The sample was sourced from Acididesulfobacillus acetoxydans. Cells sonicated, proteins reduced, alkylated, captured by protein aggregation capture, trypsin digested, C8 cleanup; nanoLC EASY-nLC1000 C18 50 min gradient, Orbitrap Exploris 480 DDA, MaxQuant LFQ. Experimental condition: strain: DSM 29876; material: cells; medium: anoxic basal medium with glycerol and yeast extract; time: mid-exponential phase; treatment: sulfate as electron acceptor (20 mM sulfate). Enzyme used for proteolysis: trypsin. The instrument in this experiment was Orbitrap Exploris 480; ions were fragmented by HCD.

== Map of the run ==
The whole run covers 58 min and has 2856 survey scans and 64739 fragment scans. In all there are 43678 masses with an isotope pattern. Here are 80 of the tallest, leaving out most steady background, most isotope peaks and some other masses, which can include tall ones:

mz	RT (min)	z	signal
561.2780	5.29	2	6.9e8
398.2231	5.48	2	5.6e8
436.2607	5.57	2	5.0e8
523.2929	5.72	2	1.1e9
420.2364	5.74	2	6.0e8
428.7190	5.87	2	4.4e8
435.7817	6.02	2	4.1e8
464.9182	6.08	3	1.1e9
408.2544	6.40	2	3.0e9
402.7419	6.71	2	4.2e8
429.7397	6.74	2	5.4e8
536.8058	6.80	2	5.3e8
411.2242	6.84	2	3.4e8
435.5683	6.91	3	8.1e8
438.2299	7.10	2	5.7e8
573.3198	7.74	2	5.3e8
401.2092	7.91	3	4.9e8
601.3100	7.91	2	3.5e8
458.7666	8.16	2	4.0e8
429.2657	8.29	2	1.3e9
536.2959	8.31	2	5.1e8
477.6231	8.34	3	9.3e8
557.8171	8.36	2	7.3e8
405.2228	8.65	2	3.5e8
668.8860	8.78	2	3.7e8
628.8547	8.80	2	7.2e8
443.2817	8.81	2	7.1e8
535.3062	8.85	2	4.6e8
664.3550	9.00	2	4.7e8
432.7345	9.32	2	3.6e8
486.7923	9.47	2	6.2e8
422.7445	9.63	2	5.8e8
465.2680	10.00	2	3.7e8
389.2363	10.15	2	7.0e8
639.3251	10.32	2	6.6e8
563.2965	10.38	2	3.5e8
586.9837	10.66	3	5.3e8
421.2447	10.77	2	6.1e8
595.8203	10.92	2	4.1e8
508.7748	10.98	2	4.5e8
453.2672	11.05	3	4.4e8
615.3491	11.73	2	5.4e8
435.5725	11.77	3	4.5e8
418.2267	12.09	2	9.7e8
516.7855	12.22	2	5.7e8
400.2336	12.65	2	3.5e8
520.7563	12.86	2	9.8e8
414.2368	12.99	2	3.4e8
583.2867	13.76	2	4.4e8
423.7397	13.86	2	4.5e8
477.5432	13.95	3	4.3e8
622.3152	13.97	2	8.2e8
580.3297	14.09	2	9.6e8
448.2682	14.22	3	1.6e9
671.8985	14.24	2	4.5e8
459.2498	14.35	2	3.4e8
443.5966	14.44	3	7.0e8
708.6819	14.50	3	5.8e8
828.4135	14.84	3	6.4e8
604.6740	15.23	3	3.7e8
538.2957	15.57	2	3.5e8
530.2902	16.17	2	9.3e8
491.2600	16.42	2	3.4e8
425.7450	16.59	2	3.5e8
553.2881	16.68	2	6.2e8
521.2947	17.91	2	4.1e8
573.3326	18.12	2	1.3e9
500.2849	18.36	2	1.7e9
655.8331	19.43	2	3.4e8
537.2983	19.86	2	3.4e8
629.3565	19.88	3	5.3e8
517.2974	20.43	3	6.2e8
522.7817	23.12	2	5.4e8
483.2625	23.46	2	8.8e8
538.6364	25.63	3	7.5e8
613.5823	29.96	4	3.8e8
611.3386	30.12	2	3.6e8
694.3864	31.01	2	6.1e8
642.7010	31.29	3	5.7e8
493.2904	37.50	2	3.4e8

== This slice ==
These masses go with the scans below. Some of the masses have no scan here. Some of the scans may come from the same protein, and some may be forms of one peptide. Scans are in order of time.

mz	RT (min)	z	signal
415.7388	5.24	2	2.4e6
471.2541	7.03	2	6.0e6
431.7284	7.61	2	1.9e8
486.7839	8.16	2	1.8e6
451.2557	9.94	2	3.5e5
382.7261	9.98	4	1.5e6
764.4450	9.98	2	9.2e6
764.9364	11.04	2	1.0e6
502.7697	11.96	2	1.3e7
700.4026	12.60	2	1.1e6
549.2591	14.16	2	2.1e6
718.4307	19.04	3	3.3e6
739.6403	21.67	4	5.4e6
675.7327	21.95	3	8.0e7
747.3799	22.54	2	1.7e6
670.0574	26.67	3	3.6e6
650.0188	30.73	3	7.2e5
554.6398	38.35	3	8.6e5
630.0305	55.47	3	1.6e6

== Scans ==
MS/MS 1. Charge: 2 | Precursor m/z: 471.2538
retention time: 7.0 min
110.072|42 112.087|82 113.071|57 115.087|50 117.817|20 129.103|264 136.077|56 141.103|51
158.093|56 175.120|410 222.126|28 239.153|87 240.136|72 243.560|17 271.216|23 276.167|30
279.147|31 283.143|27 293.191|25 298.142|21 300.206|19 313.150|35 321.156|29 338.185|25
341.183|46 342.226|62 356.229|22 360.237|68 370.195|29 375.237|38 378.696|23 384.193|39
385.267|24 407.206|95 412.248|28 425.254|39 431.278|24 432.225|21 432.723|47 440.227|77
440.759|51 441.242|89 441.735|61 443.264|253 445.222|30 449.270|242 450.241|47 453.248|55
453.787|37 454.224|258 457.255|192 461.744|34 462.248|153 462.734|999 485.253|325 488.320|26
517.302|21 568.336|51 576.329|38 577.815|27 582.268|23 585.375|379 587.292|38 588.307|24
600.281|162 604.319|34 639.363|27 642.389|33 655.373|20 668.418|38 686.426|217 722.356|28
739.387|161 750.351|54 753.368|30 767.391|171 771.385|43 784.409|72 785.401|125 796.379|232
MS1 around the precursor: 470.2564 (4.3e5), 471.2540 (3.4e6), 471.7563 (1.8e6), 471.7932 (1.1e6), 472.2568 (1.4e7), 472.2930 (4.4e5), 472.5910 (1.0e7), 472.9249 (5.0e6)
Potential peptides: {"KGRDFYR": "99%"}
Peak identities: precursor-NH3++ (462.734) | y1 (175.120) | y3 (485.253) | y6-NH3 (796.379) | b4 (457.255) | b6 (767.391) | y4 (600.281) | precursor-H2O++ (462.248) | y6++ (407.206) | Imm-R-NH3 (112.087) | b4-NH3 (440.227) | b3 (342.226) | y1-NH3 (158.093) | Imm-Y (136.077) | b6-NH3 (750.351) | b6++ (384.193) | a5 (576.329) | b5-NH3 (587.292) | b5 (604.319) | y2-NH3 (321.156) | y2 (338.185) | y4-H2O (582.268) | y5++ (378.696)
Probable co-eluting peptide: QKTPLVTR, 2+, precursor 471.79. Ions: y2 (276.167) | y3 (375.237) | y4 (488.320) | y5 (585.375) | y6 (686.426)

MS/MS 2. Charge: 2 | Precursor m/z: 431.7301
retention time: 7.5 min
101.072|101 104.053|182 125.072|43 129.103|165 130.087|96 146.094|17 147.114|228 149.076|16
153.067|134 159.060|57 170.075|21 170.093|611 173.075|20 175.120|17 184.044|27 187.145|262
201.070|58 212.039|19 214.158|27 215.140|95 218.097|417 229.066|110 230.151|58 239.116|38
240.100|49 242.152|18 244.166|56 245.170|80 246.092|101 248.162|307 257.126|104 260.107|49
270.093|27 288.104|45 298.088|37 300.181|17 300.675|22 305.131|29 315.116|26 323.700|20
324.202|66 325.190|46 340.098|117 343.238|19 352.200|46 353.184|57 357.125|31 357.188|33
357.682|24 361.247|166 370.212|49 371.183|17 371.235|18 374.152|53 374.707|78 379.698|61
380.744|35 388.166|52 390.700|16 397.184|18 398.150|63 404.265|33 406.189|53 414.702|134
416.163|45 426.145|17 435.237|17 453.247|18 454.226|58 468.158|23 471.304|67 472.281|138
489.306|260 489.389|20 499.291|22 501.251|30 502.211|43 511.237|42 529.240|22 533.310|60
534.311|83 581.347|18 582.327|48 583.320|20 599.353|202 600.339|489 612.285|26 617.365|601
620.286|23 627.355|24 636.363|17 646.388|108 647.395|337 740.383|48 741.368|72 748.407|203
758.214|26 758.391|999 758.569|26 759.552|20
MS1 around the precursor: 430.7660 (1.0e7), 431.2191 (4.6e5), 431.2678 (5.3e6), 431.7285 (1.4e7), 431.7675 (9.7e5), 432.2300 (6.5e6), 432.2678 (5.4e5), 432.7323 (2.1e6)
Potential peptides: {"NMQQITK": "99%"}
Peak identities: y5 (617.365) | y5-NH3 (600.339) | a2 (218.097) | y2 (248.162) | int. IT-CO (187.145) | y4 (489.306) | y1 (147.114) | y6 (748.407) | y5-H2O (599.353) | Imm-M (104.053) | y3 (361.247) | y1-H2O (129.103) | y4-NH3 (472.281) | b2-NH3 (229.066) | int. QQ (257.126) | b2 (246.092) | Imm-Q (101.072) | y1-NH3 (130.087) | int. IT (215.140) | y6++ (374.707) | y2-H2O (230.151) | b3 (374.152) | int. MQQ (388.166) | int. MQ (260.107) | int. QQI (370.212) | b4 (502.211) | b3-NH3 (357.125) | int. MQQI (501.251) | int. QI-CO (214.158) | y5-NH3++ (300.675) | y3-H2O (343.238) | int. QI (242.152) | y5-H2O++ (300.181)

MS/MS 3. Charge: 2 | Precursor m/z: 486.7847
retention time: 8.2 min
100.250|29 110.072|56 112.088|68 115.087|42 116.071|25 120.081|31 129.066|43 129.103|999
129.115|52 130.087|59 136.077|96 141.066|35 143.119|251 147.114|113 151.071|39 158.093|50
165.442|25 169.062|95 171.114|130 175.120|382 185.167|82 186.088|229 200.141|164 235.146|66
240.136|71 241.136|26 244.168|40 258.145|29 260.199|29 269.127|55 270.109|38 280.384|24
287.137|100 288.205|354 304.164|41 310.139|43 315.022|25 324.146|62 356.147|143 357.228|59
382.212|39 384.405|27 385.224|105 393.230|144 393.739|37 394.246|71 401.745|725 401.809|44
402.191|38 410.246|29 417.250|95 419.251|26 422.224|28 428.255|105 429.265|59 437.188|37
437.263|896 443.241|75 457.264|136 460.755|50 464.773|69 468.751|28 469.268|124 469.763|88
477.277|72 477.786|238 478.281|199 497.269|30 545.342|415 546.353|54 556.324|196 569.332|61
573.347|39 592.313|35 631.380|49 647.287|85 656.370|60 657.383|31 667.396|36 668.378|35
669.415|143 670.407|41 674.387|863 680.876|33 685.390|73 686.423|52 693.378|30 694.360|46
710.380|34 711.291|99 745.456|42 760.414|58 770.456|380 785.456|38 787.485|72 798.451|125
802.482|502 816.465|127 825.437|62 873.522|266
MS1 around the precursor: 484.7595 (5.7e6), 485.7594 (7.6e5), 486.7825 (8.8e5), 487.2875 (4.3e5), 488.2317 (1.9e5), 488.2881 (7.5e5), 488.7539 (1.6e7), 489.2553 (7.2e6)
Potential peptides: {"GQTILRER": "95%"}
Peak identities: y1 (175.120) | y6-NH3 (770.456) | precursor-H2O++ (477.786) | b2 (186.088) | precursor-NH3++ (478.281) | y4-NH3 (556.324) | b6 (669.415) | b7 (798.451) | b3 (287.137) | b2-NH3 (169.062) | y3-NH3 (443.241) | y6 (787.485) | y6++ (394.246) | Imm-R-NH3 (112.088) | b3-H2O (269.127) | Imm-R (129.115) | y5 (686.423) | a2 (158.093) | y2 (304.164) | y4 (573.347) | b4-H2O (382.212) | b3-NH3 (270.109)

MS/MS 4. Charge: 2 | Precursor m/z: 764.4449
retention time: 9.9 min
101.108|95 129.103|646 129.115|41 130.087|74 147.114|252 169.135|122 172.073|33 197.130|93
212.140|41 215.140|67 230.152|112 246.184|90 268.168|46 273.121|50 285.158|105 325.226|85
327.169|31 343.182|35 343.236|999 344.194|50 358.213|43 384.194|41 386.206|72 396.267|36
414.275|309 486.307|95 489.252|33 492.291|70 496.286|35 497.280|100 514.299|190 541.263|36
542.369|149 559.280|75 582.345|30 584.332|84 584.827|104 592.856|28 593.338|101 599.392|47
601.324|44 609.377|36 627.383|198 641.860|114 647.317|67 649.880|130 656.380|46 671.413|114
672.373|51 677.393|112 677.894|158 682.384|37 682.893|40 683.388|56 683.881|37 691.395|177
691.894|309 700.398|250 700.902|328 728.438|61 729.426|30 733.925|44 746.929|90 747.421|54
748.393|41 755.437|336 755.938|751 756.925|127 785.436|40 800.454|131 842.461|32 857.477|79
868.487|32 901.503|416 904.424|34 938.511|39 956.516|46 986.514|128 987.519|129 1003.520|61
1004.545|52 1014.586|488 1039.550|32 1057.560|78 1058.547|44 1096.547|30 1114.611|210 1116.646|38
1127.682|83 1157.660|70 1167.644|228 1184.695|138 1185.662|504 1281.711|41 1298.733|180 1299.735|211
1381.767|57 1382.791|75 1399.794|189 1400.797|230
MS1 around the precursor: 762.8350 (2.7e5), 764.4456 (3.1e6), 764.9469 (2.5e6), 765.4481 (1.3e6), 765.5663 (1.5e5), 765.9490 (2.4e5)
Potential peptides: {"KTNGLLTEEKAPVK": "99%"}
Peak identities: y3 (343.236) | precursor-NH3++ (755.938) | y1-H2O (129.103) | b11 (1185.662) | y9 (1014.586) | y8 (901.503) | precursor-H2O++ (755.437) | y13++ M+1 (700.902) | y4 (414.275) | y13-NH3++ (691.894) | y1 (147.114) | y13++ (700.398) | y13 M+1 (1400.797) | b11-H2O (1167.644) | y12 M+1 (1299.735) | b10 (1114.611) | b6 (627.383) | b5 (514.299) | y13 (1399.794) | y12 (1298.733) | b13++ (691.395) | y5 (542.369) | y11 (1184.695) | y7 (800.454) | y12++ (649.880) | b9 M+1 (987.519) | b9 (986.514) | int. PV-CO (169.135) | b12++ (641.860) | y6 (671.413) | b2 (230.152) | int. NGL (285.158) | b11-NH3++ (584.827) | b11++ (593.338) | b5-NH3 (497.280) | a5 (486.307) | a1 (101.108) | int. PV (197.130) | y2 (246.184) | y3-H2O (325.226) | b11-H2O++ (584.332) | y10 (1127.682) | b8 (857.477) | y1-NH3 (130.087) | int. TNGL (386.206) | a11 (1157.660) | int. LT (215.140) | b7 (728.438) | b13 (1381.767) | b3 (344.194) | int. TNG (273.121) | a6 (599.392) | int. APV (268.168) | y12-NH3 (1281.711) | b2-H2O (212.140) | b4-NH3 (384.194) | b13-H2O++ (682.384) | b6-H2O (609.377) | b5-H2O (496.286) | int. NG (172.073) | b3-NH3 (327.169) | y11++ (592.856)

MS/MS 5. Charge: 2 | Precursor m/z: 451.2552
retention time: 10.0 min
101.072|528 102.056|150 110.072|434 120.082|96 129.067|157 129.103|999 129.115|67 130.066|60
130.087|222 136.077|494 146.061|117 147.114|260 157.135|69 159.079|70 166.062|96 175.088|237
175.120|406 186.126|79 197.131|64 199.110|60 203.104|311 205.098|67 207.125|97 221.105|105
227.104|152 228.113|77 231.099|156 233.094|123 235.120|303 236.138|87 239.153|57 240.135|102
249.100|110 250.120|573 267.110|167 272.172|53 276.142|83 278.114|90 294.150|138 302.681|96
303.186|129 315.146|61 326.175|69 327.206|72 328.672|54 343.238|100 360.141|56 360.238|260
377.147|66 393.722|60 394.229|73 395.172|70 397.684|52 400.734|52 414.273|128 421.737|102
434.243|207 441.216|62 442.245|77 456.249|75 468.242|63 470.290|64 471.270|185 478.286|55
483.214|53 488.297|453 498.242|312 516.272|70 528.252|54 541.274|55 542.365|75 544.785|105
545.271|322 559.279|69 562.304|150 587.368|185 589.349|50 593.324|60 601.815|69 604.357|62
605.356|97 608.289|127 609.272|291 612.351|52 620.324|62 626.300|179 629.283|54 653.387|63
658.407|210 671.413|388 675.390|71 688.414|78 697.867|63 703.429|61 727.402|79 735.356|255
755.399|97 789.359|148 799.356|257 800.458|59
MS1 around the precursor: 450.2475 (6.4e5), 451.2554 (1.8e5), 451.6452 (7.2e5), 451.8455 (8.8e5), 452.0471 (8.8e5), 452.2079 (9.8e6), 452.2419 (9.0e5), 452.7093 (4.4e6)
Compared with scan 4, the neutral mass is about 626.38 Da lighter. The peaks in common include that scan's y1, y3, y4, y5, y6 and y7. Shifted by that mass, divided by the ion's charge: scan 4's b8 to 231.099 (b2 here), b9 to 360.141 (b3 here), b11 to 559.279 (b5 here), b12++ to 328.672 (b6++ here), b13 to 755.399 (b7 here).
Potential peptides: {"TEEKAPVK": "99%"}
Peak identities: y1-H2O (129.103) | y6 (671.413) | a2 (203.104) | y1 (147.114) | y1-NH3 (130.087) | b2 (231.099) | Imm-E (102.056) | y4 (414.273) | y3 (343.238) | b7 (755.399) | a7 (727.402) | precursor-H2O++ (442.245) | y5 (542.365) | y6-H2O++ (327.206) | b5 (559.279) | y7 (800.458) | b3 (360.141) | b5-H2O (541.274) | b6++ (328.672) | y7++ (400.734)

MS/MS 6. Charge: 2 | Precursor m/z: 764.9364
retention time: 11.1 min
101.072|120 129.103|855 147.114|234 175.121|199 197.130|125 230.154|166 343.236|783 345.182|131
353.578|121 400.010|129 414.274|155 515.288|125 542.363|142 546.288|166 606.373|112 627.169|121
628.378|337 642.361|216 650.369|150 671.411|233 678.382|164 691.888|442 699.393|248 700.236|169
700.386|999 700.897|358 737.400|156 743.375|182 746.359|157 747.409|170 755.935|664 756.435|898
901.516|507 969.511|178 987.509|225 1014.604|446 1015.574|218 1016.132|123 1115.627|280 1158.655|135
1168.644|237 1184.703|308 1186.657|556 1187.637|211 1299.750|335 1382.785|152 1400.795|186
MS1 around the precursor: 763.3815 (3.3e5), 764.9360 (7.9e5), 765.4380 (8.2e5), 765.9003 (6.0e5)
Relative to scan 4, the neutral mass is about 0.98 Da heavier. The peaks in common include scan 4's y1, y3, y4, y5, y6, y8, y9 and y11. Shifted by that mass: scan 4's b3 to 345.182, b5 to 515.288, b6 to 628.378, b9 to 987.509, b11 to 1186.657.
Potential peptides: {"KTN[Deamidated]GLLTEEKAPVK": "99%"}
Peak identities: precursor-NH3++ (756.435) | y1-H2O (129.103) | y3 (343.236) | precursor-H2O++ (755.935) | b11 (1186.657) | y8 (901.516) | y9 (1014.604) | b13++ (691.888) | y13++ (700.897) | b6 (628.378) | y12 (1299.750) | y11 (1184.703) | b10 (1115.627) | b11-H2O (1168.644) | y1 (147.114) | y6 (671.411) | b9 (987.509) | b12++ (642.361) | y13 (1400.795) | b9-H2O (969.511) | b2 (230.154) | y4 (414.274) | b13 (1382.785) | y12++ (650.369) | y5 (542.363) | a11 (1158.655) | b3 (345.182) | b5 (515.288)

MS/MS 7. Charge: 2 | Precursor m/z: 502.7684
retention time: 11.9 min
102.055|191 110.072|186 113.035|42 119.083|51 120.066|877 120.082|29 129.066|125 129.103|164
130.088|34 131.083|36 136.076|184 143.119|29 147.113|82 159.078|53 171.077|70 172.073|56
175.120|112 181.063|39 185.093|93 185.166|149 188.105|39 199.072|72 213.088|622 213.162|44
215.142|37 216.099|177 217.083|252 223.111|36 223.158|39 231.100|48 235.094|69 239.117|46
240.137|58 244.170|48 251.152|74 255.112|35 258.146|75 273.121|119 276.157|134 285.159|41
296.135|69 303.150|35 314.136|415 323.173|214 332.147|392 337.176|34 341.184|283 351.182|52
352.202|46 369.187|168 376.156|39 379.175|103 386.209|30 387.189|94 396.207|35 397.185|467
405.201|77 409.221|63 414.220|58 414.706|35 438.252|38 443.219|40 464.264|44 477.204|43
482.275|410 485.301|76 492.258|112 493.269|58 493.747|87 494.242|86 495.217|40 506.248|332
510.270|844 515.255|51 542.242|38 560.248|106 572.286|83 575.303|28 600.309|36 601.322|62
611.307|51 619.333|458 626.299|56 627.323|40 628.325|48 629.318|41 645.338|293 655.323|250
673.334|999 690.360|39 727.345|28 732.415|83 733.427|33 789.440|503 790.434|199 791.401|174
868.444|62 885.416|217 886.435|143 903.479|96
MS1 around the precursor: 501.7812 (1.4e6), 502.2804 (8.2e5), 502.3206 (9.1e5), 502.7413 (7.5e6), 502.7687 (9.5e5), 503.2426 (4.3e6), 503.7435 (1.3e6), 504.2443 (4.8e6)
Potential peptides: {"TNGLLTEEK": "99%"}
Peak identities: y7 (789.440) | y5 (619.333) | y4 (506.248) | Imm-E (102.055) | b2 (216.099) | y1-H2O (129.103) | y2 (276.157) | b3 (273.121) | y8 (903.479) | y3-H2O (387.189) | y6 (732.415) | y1 (147.113) | y3 (405.201) | y2-H2O (258.146) | b2-NH3 (199.072) | y5-H2O (601.322) | a2 (188.105) | b3-H2O (255.112) | y1-NH3 (130.088) | b4 (386.209)
Probable co-eluting peptide: TGTHIYPDT, 2+, precursor 502.74. Ions: y1 (120.066) | b2 (159.078) | y2 (235.094) | y3 (332.147) | b4 (397.185) | b5 (510.270) | b6 (673.334) | b8 (885.416)

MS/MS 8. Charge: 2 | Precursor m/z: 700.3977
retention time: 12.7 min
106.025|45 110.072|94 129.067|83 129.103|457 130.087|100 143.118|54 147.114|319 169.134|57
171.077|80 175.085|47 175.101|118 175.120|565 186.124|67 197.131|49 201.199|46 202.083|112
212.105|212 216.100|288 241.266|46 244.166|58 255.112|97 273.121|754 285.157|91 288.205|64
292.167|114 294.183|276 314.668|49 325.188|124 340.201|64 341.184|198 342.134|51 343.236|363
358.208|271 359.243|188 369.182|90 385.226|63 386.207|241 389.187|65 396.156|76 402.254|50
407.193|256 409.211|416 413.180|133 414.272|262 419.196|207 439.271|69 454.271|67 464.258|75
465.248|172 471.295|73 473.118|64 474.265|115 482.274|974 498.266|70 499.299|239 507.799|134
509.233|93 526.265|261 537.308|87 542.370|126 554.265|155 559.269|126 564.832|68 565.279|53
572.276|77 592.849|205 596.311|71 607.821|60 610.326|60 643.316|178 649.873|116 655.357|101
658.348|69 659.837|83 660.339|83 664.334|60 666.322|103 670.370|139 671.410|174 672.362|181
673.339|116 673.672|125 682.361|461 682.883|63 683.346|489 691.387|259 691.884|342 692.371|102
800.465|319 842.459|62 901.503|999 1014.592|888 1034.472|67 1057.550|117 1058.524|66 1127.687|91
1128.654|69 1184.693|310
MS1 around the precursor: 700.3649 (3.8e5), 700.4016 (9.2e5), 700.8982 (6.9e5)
Against scan 4, the neutral mass is about 128.09 Da lighter. Recurring here: that scan's y6, y7, y8, y9, y10, y11, y11++ and y12++. Shifted by that mass: that scan's b3 to 216.100 (b2 here), b5 to 386.207 (b4 here), b6 to 499.299 (b5 here), b11 to 1057.550 (b10 here).
Potential peptides: {"TNGLLTEEKAPVK": "99%"}
Peak identities: y8 (901.503) | y9 (1014.592) | b3 (273.121) | y1-H2O (129.103) | y3 (343.236) | precursor-NH3++ (691.884) | y1 (147.114) | y7 (800.465) | y11 (1184.693) | b2 (216.100) | a4 (358.208) | y4 (414.272) | precursor-H2O++ (691.387) | b4 (386.207) | b5 (499.299) | y11++ (592.849) | y6 (671.410) | y9++ (507.799) | y5 (542.370) | b10 (1057.550) | y12++ (649.873) | y1-NH3 (130.087) | b3-H2O (255.112) | int. NGL (285.157) | y10 (1127.687) | b4-NH3 (369.182) | a5 (471.295)

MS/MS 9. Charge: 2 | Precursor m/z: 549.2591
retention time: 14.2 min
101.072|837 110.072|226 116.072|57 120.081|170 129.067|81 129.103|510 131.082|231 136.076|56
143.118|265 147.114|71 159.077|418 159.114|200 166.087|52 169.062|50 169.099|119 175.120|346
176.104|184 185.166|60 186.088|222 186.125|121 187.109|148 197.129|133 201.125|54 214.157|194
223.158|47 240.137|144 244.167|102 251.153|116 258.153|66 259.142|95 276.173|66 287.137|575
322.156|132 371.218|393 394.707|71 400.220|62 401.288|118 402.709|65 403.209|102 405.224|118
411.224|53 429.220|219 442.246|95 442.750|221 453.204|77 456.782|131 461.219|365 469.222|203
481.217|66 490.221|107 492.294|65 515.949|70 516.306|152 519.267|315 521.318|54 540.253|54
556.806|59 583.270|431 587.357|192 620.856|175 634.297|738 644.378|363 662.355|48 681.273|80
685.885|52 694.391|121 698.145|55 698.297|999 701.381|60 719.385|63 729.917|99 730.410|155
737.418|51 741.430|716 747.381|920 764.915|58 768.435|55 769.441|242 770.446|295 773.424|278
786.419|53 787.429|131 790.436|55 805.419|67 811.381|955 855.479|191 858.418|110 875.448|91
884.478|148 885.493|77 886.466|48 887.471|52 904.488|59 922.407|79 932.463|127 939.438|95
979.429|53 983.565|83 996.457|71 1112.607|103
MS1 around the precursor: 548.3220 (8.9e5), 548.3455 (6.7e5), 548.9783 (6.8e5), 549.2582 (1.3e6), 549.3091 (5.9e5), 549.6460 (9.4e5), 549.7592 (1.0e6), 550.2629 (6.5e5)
Potential peptides: {"TGQLDNFM[Oxidation]R": "99%"}
Peak identities: y5 (698.297) | y6 (811.381) | y6-CH4SO (747.381) | Imm-Q (101.072) | y5-CH4SO (634.297) | b3 (287.137) | y4 (583.270) | b2 (159.077) | y7-H2O++ (461.219) | y1 (175.120) | y4-CH4SO (519.267) | a2 (131.082) | y3 (469.222) | Imm-F (120.081) | y2 (322.156) | y8-CH4SO (932.463) | y3-CH4SO (405.224) | y8-NH3++ (490.221) | y7 (939.438) | a3 (259.142) | y5-NH3 (681.273) | y7-NH3 (922.407) | y8 (996.457) | b4 (400.220) | precursor-H2O++ (540.253) | y8-NH3 (979.429)

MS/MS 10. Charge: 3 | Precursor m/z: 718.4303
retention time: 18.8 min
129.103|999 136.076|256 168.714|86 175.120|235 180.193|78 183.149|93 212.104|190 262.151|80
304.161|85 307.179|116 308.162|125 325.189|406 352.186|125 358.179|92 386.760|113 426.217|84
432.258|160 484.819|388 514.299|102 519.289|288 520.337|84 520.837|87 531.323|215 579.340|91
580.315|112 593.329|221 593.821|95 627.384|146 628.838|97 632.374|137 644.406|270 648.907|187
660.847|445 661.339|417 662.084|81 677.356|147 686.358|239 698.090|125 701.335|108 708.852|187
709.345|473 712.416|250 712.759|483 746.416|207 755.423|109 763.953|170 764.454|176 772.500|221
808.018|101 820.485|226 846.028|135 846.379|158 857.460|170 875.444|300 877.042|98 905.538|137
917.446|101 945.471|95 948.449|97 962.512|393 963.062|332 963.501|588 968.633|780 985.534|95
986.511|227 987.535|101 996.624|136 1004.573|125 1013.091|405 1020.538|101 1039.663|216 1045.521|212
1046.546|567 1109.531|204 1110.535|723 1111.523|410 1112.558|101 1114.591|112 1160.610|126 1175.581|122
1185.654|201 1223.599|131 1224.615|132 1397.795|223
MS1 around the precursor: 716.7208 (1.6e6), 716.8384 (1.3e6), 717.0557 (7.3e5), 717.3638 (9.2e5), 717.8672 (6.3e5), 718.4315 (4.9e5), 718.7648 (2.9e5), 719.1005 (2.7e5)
Relative to scan 4, this peptide measures about 625.39 Da heavier. Recurring here: that scan's b5, b6, b8, b9, b10, b11 and b11++. Moved by the same mass, divided by the ion's charge: scan 4's y1 to 772.500 (y7 here), y3 to 968.633 (y9 here), y4 to 1039.663 (y10 here), y11++ to 905.538 (y17++ here), y13++ to 1013.091 (y19++ here).
Potential peptides: {"KTNGLLTEEKAPVKLVTVGR": "99%"}
Peak identities: y9 (968.633) | precursor-NH3+++ (712.759) | y19++ (1013.091) | y9++ (484.819) | y6 (644.406) | precursor-H2O+++ (712.416) | y1 (175.120) | b9 (986.511) | y15++ (820.485) | b11++ (593.329) | y7 (772.500) | y10 (1039.663) | y5 (531.323) | b14-H2O++ (746.416) | b11 (1185.654) | y12++ (648.907) | y14++ M+1 (764.454) | y14++ (763.953) | b8 (857.460) | y4 (432.258) | b6 (627.384) | y17++ (905.538) | y19-NH3++ (1004.573) | y7++ (386.760) | b10 (1114.591) | b14++ (755.423) | b5 (514.299) | y16++ (877.042) | y10++ M+1 (520.837) | y10++ (520.337)

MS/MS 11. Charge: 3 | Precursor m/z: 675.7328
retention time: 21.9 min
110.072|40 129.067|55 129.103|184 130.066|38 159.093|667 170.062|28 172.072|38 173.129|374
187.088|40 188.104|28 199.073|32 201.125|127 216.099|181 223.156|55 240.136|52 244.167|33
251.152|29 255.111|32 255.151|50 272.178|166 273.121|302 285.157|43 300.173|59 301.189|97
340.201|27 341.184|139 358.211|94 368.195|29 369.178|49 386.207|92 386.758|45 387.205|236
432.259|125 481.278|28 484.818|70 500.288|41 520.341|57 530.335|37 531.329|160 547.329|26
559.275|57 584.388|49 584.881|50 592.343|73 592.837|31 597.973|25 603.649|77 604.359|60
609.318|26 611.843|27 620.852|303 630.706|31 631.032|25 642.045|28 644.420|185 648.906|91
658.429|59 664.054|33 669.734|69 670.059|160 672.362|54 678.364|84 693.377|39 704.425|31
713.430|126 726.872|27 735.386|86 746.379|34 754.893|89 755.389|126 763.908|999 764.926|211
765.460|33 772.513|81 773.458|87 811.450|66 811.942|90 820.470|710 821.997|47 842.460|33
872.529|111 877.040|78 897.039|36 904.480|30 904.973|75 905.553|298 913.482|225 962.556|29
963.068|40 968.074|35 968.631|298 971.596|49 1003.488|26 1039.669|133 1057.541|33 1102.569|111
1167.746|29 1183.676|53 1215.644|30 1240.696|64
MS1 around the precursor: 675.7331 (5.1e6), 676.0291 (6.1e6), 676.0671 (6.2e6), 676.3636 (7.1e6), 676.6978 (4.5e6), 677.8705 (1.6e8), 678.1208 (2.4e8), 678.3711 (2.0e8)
Relative to scan 10, the neutral mass is about 128.09 Da lighter. Recurring here: that scan's y7++, y9, y9++, y10, y10++, y12++, y16++ and y17++. Shifted by that mass: scan 10's b5 to 386.207 (b4 here).
Potential peptides: {"TNGLLTEEKAPVKLVTVGR": "99%"}
Peak identities: b3 (273.121) | y9 (968.631) | y17++ (905.553) | y6 (644.420) | b2 (216.099) | precursor-NH3+++ (670.059) | y5 (531.329) | y10 (1039.669) | y13++ (713.430) | y4 (432.259) | a4 (358.211) | b4 (386.207) | y12++ (648.906) | y7 (772.513) | y16++ (877.040) | y9++ (484.818) | precursor-H2O+++ (669.734) | y10++ (520.341) | y11++ (584.388) | b4-NH3 (369.178) | y7++ (386.758) | int. NGL (285.157) | y17-NH3++ (897.039) | b3-H2O (255.111) | b2-NH3 (199.073) | y13-H2O++ (704.425) | b4-H2O (368.195) | y11 (1167.746) | y18++ (962.556) | a2 (188.104) | b5-H2O (481.278)
Probable co-eluting peptide: SLWLGNDGPDVVDKTKGPK, 3+, precursor 676.03. Ions: b2 (201.125) | y2 (244.167) | y3 (301.189) | b3 (387.205) | b4 (500.288) | y5 (530.335) | y6 (658.429) | y7 (773.458) | y8 (872.529) | y9 (971.596) | y11 (1183.676) | y12 (1240.696)

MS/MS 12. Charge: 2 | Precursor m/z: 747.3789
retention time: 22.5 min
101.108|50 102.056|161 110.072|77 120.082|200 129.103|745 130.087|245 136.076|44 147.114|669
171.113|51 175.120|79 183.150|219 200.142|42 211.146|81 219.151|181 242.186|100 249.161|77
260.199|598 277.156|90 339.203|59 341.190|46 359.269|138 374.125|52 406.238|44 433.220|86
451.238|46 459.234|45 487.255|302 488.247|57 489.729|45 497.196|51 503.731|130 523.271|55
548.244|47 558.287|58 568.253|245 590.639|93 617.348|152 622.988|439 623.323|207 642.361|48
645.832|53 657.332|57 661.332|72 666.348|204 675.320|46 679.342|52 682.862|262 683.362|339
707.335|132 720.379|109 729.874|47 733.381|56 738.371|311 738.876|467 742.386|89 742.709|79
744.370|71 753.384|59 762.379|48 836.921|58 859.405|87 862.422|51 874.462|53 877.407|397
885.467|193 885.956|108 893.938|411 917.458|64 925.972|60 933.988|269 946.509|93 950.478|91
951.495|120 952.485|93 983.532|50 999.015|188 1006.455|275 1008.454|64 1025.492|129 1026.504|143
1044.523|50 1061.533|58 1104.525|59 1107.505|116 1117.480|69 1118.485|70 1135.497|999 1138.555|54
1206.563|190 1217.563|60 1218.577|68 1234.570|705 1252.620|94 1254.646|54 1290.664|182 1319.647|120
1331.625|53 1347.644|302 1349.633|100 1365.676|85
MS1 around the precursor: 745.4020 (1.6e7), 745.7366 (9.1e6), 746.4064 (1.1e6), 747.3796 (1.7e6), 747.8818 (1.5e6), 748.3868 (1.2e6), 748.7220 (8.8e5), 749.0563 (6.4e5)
Potential peptides: {"EFRDLTDEEVLK": "99%"}
Peak identities: b9 (1135.497) | y1-H2O (129.103) | b10 (1234.570) | y1 (147.114) | y2 (260.199) | precursor-NH3++ (738.876) | b7 (877.407) | y11++ M+1 (683.362) | precursor-H2O++ (738.371) | b11 (1347.644) | b8 (1006.455) | y11++ (682.862) | y1-NH3 (130.087) | b9++ (568.253) | Imm-F (120.082) | a10 (1206.563) | a1 (102.056) | y5 (617.348) | y3 (359.269) | b8++ (503.731) | a11 (1319.647) | a9 (1107.505) | y2-H2O (242.186) | y8 (946.509) | b7-H2O (859.405) | b3 (433.220) | b5 (661.332) | b6-H2O (744.370) | b9-NH3 (1118.485) | b9-H2O (1117.480) | y9 (1061.533) | y9-NH3 (1044.523) | Imm-K (101.108) | b6 (762.379) | b4 (548.244)

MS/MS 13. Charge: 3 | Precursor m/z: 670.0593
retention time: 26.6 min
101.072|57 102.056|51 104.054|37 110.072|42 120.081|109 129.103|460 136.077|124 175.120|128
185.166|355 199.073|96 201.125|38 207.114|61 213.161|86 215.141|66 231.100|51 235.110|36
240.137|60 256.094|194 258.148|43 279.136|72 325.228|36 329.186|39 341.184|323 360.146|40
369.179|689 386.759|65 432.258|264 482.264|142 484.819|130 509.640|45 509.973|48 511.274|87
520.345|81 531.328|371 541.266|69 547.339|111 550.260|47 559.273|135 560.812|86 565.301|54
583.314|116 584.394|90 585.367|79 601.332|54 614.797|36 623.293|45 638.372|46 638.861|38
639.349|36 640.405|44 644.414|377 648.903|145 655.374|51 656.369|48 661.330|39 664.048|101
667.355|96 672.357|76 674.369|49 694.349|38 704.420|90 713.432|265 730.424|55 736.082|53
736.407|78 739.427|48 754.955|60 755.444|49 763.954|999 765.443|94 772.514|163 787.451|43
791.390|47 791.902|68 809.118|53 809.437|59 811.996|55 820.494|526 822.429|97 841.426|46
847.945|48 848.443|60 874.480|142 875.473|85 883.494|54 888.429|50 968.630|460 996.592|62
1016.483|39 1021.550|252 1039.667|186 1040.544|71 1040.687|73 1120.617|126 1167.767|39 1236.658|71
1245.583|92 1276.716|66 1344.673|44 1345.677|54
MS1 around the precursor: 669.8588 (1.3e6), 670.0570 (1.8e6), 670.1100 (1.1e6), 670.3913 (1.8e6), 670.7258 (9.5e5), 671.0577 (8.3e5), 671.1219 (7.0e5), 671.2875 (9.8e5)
Against scan 11, the neutral mass is about 17.02 Da lighter. The peaks in common include scan 11's y9, y9++, y10, y10++, y11, y11++, y12++ and y13++. Moved by the same mass: scan 11's b2 to 199.073, b3 to 256.094, b4 to 369.179.
Potential peptides: {"TN[Ammonia-loss]GLLTEEKAPVKLVTVGR": "75%"}
Peak identities: y14++ (763.954) | b4 (369.179) | y15++ (820.494) | y9 (968.630) | y6 (644.414) | y5 (531.328) | int. LV-CO (185.166) | a4 (341.184) | y13++ (713.432) | y4 (432.258) | b3 (256.094) | y10 (1039.667) | y7 (772.514) | y12++ (648.903) | b5 (482.264) | y9++ (484.819) | y1 (175.120) | b6 (583.314) | precursor-H2O+++ (664.048) | b2 (199.073) | y13-H2O++ (704.420) | y11++ (584.394) | int. LV (213.161) | y10++ (520.345) | b10 (1040.544) | b12 (1236.658) | int. LT (215.141) | y7++ (386.759) | y14-H2O++ (754.955) | int. EK-H2O (240.137) | b14-H2O++ (730.424) | y15-NH3++ (811.996) | b6-H2O (565.301) | int. TE (231.100) | Imm-E (102.056) | b13-NH3++ (674.369) | y14-NH3++ (755.444) | b14++ (739.427) | y12-NH3++ (640.405) | int. EK (258.148) | int. TEE (360.146) | y11 (1167.767) | int. EKA (329.186) | b7-H2O (694.349) | int. VT (201.125) | int. PVK (325.228)

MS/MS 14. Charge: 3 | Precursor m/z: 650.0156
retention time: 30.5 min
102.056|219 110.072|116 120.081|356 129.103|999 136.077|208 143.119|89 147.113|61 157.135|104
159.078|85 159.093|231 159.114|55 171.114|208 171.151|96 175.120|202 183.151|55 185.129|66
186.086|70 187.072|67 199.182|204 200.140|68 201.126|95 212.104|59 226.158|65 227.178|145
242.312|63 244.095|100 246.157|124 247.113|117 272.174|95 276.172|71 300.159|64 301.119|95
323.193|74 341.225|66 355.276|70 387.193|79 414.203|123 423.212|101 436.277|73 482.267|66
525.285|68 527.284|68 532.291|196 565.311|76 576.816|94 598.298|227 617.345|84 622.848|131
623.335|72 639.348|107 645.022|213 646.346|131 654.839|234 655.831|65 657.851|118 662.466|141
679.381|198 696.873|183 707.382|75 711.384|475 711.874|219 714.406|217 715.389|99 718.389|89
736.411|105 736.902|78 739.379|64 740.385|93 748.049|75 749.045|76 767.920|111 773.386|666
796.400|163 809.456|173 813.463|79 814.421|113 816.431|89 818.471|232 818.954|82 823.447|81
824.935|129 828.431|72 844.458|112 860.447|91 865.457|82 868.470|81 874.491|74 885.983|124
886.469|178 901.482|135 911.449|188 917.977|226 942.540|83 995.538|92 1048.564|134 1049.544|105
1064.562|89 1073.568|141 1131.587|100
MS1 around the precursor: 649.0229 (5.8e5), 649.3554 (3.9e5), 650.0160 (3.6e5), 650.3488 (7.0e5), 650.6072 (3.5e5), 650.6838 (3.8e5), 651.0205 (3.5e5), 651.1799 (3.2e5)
Potential peptides: {"LGENILLM[Oxidation]FKPETAEAR": "99%"}
Peak identities: y7 (773.386) | y12++ (711.384) | Imm-F (120.081) | y11++ (654.839) | y10++ (598.298) | y16++ (917.977) | Imm-E (102.056) | b2 (171.114) | y1 (175.120) | y12-CH4SO++ (679.381) | y8 (901.482) | y9 (1048.564) | y14++ (824.935) | y2 (246.157) | y16-CH4SO++ (885.983) | b4 (414.203) | y13++ (767.920) | int. M[Oxidation]FK (423.212) | y10-CH4SO (1131.587) | int. GEN (301.119) | y14-NH3++ (816.431) | a2 (143.119) | y7++ (387.193) | b6-NH3 (623.335) | b5 (527.284) | b3 (300.159)

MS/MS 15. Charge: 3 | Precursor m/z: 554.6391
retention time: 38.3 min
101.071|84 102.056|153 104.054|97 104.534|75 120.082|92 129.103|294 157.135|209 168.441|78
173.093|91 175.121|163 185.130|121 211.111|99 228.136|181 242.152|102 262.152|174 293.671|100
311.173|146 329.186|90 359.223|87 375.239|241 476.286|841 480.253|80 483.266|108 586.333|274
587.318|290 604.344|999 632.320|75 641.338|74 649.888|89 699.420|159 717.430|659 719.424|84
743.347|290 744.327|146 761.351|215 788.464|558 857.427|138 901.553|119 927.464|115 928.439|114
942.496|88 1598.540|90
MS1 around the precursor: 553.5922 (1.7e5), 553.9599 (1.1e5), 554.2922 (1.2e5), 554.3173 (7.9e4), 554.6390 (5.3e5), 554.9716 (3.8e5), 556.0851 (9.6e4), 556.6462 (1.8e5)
Potential peptides: {"LNTATMELALQTLSR": "99%"}
Peak identities: y5 (604.344) | y4 (476.286) | y6 (717.430) | y7 (788.464) | b7-H2O (743.347) | y5-NH3 (587.318) | y5-H2O (586.333) | y3 (375.239) | b7 (761.351) | int. LA-CO (157.135) | b2 (228.136) | y2 (262.152) | y1 (175.121) | y6-H2O (699.420) | Imm-E (102.056) | b7-NH3 (744.327) | b3-H2O (311.173) | b8-NH3 (857.427) | int. LA (185.130) | y8 (901.553) | b9-H2O (927.464) | b9-NH3 (928.439) | b5-H2O (483.266) | int. LQ (242.152) | y5-H2O++ (293.671) | b2-NH3 (211.111) | Imm-M (104.054) | int. TA (173.093) | b3 (329.186) | y6++ (359.223) | Imm-Q (101.071) | b6 (632.320)

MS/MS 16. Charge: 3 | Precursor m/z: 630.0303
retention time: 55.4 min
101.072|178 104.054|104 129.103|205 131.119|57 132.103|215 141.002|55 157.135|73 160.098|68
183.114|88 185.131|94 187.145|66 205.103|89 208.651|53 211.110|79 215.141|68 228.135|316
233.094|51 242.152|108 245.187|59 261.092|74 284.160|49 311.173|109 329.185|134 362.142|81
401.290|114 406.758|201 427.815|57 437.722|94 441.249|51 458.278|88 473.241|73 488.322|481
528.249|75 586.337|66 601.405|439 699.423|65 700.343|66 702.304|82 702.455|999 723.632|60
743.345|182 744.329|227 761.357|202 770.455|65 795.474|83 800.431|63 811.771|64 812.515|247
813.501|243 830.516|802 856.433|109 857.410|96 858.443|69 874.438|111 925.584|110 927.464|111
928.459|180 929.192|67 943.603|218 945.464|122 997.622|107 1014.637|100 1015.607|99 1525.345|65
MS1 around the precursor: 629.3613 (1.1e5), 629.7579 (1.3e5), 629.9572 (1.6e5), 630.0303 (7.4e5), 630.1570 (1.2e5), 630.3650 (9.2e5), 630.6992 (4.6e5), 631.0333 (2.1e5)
Relative to scan 15, this peptide measures about 226.17 Da heavier. The peaks in common include scan 15's b2, b3 and b7. Shifted by that mass: scan 15's y1 to 401.290 (y3 here), y2 to 488.322 (y4 here), y3 to 601.405 (y5 here), y4 to 702.455 (y6 here), y5 to 830.516 (y7 here).
Potential peptides: {"LNTATMELALQTLSRIL": "99%"}
Peak identities: y6 (702.455) | y7 (830.516) | y4 (488.322) | y5 (601.405) | b2 (228.135) | b7-NH3 (744.329) | y8 (943.603) | y1 (132.103) | b7 (761.357) | y7-H2O++ (406.758) | b7-H2O (743.345) | b9-NH3 (928.459) | Imm-Q (101.072) | b3 (329.185) | y3 (401.290) | b8 (874.438) | b9-H2O (927.464) | y8-H2O (925.584) | b8-H2O (856.433) | b3-H2O (311.173) | int. LQ (242.152) | Imm-M (104.054) | y9 (1014.637) | b8-NH3 (857.410) | int. LA (185.131) | int. TLSR (458.278) | int. TME (362.142) | b2-NH3 (211.110) | int. ME (261.092) | int. LA-CO (157.135) | int. TL (215.141) | int. TL-CO (187.145) | y2 (245.187)

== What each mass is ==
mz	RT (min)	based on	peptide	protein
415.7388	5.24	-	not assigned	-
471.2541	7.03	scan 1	KGRDFYR	atpG
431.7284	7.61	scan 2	NMQQITK	atpG
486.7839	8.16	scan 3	GQTILRER	rpmC
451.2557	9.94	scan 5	TEEKAPVK	atpG
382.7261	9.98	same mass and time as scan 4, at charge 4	KTNGLLTEEKAPVK	atpG
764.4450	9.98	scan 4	KTNGLLTEEKAPVK	atpG
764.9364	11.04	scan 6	KTN[Deamidated]GLLTEEKAPVK	atpG
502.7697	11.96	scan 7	TNGLLTEEK	atpG
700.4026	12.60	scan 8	TNGLLTEEKAPVK	atpG
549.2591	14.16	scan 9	TGQLDNFM[Oxidation]R	rpmC
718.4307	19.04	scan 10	KTNGLLTEEKAPVKLVTVGR	atpG
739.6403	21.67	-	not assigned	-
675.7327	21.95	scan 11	TNGLLTEEKAPVKLVTVGR	atpG
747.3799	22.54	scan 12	EFRDLTDEEVLK	rpmC
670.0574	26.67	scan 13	TN[Ammonia-loss]GLLTEEKAPVKLVTVGR (uncertain)	atpG, if the peptide is right
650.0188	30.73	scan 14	LGENILLM[Oxidation]FKPETAEAR	Phosphate propanoyltransferase (A0A8S0XCS4)
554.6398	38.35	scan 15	LNTATMELALQTLSR	Phosphate propanoyltransferase (A0A8S0XCS4)
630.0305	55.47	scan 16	LNTATMELALQTLSRIL	Phosphate propanoyltransferase (A0A8S0XCS4)

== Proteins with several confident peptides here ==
- Scans 1, 2, 4, 5, 6, 7, 8, 10 and 11: 8 peptides of ATP synthase gamma chain (atpG, A0A8S0XUT9). These scans cover residues 16-22 and 98-124 of its 281 residues. Scan 13 may belong here too.
- Scans 3, 9 and 12: 3 peptides of Large ribosomal subunit protein uL29 (rpmC, A0A8S0W6U4). These scans cover residues 5-16, 34-42 and 53-60 of its 67 residues.
- Scans 14, 15 and 16: 3 peptides of Phosphate propanoyltransferase (DEACI_0805, A0A8S0XCS4). These scans cover residues 380-413 of its 413 residues.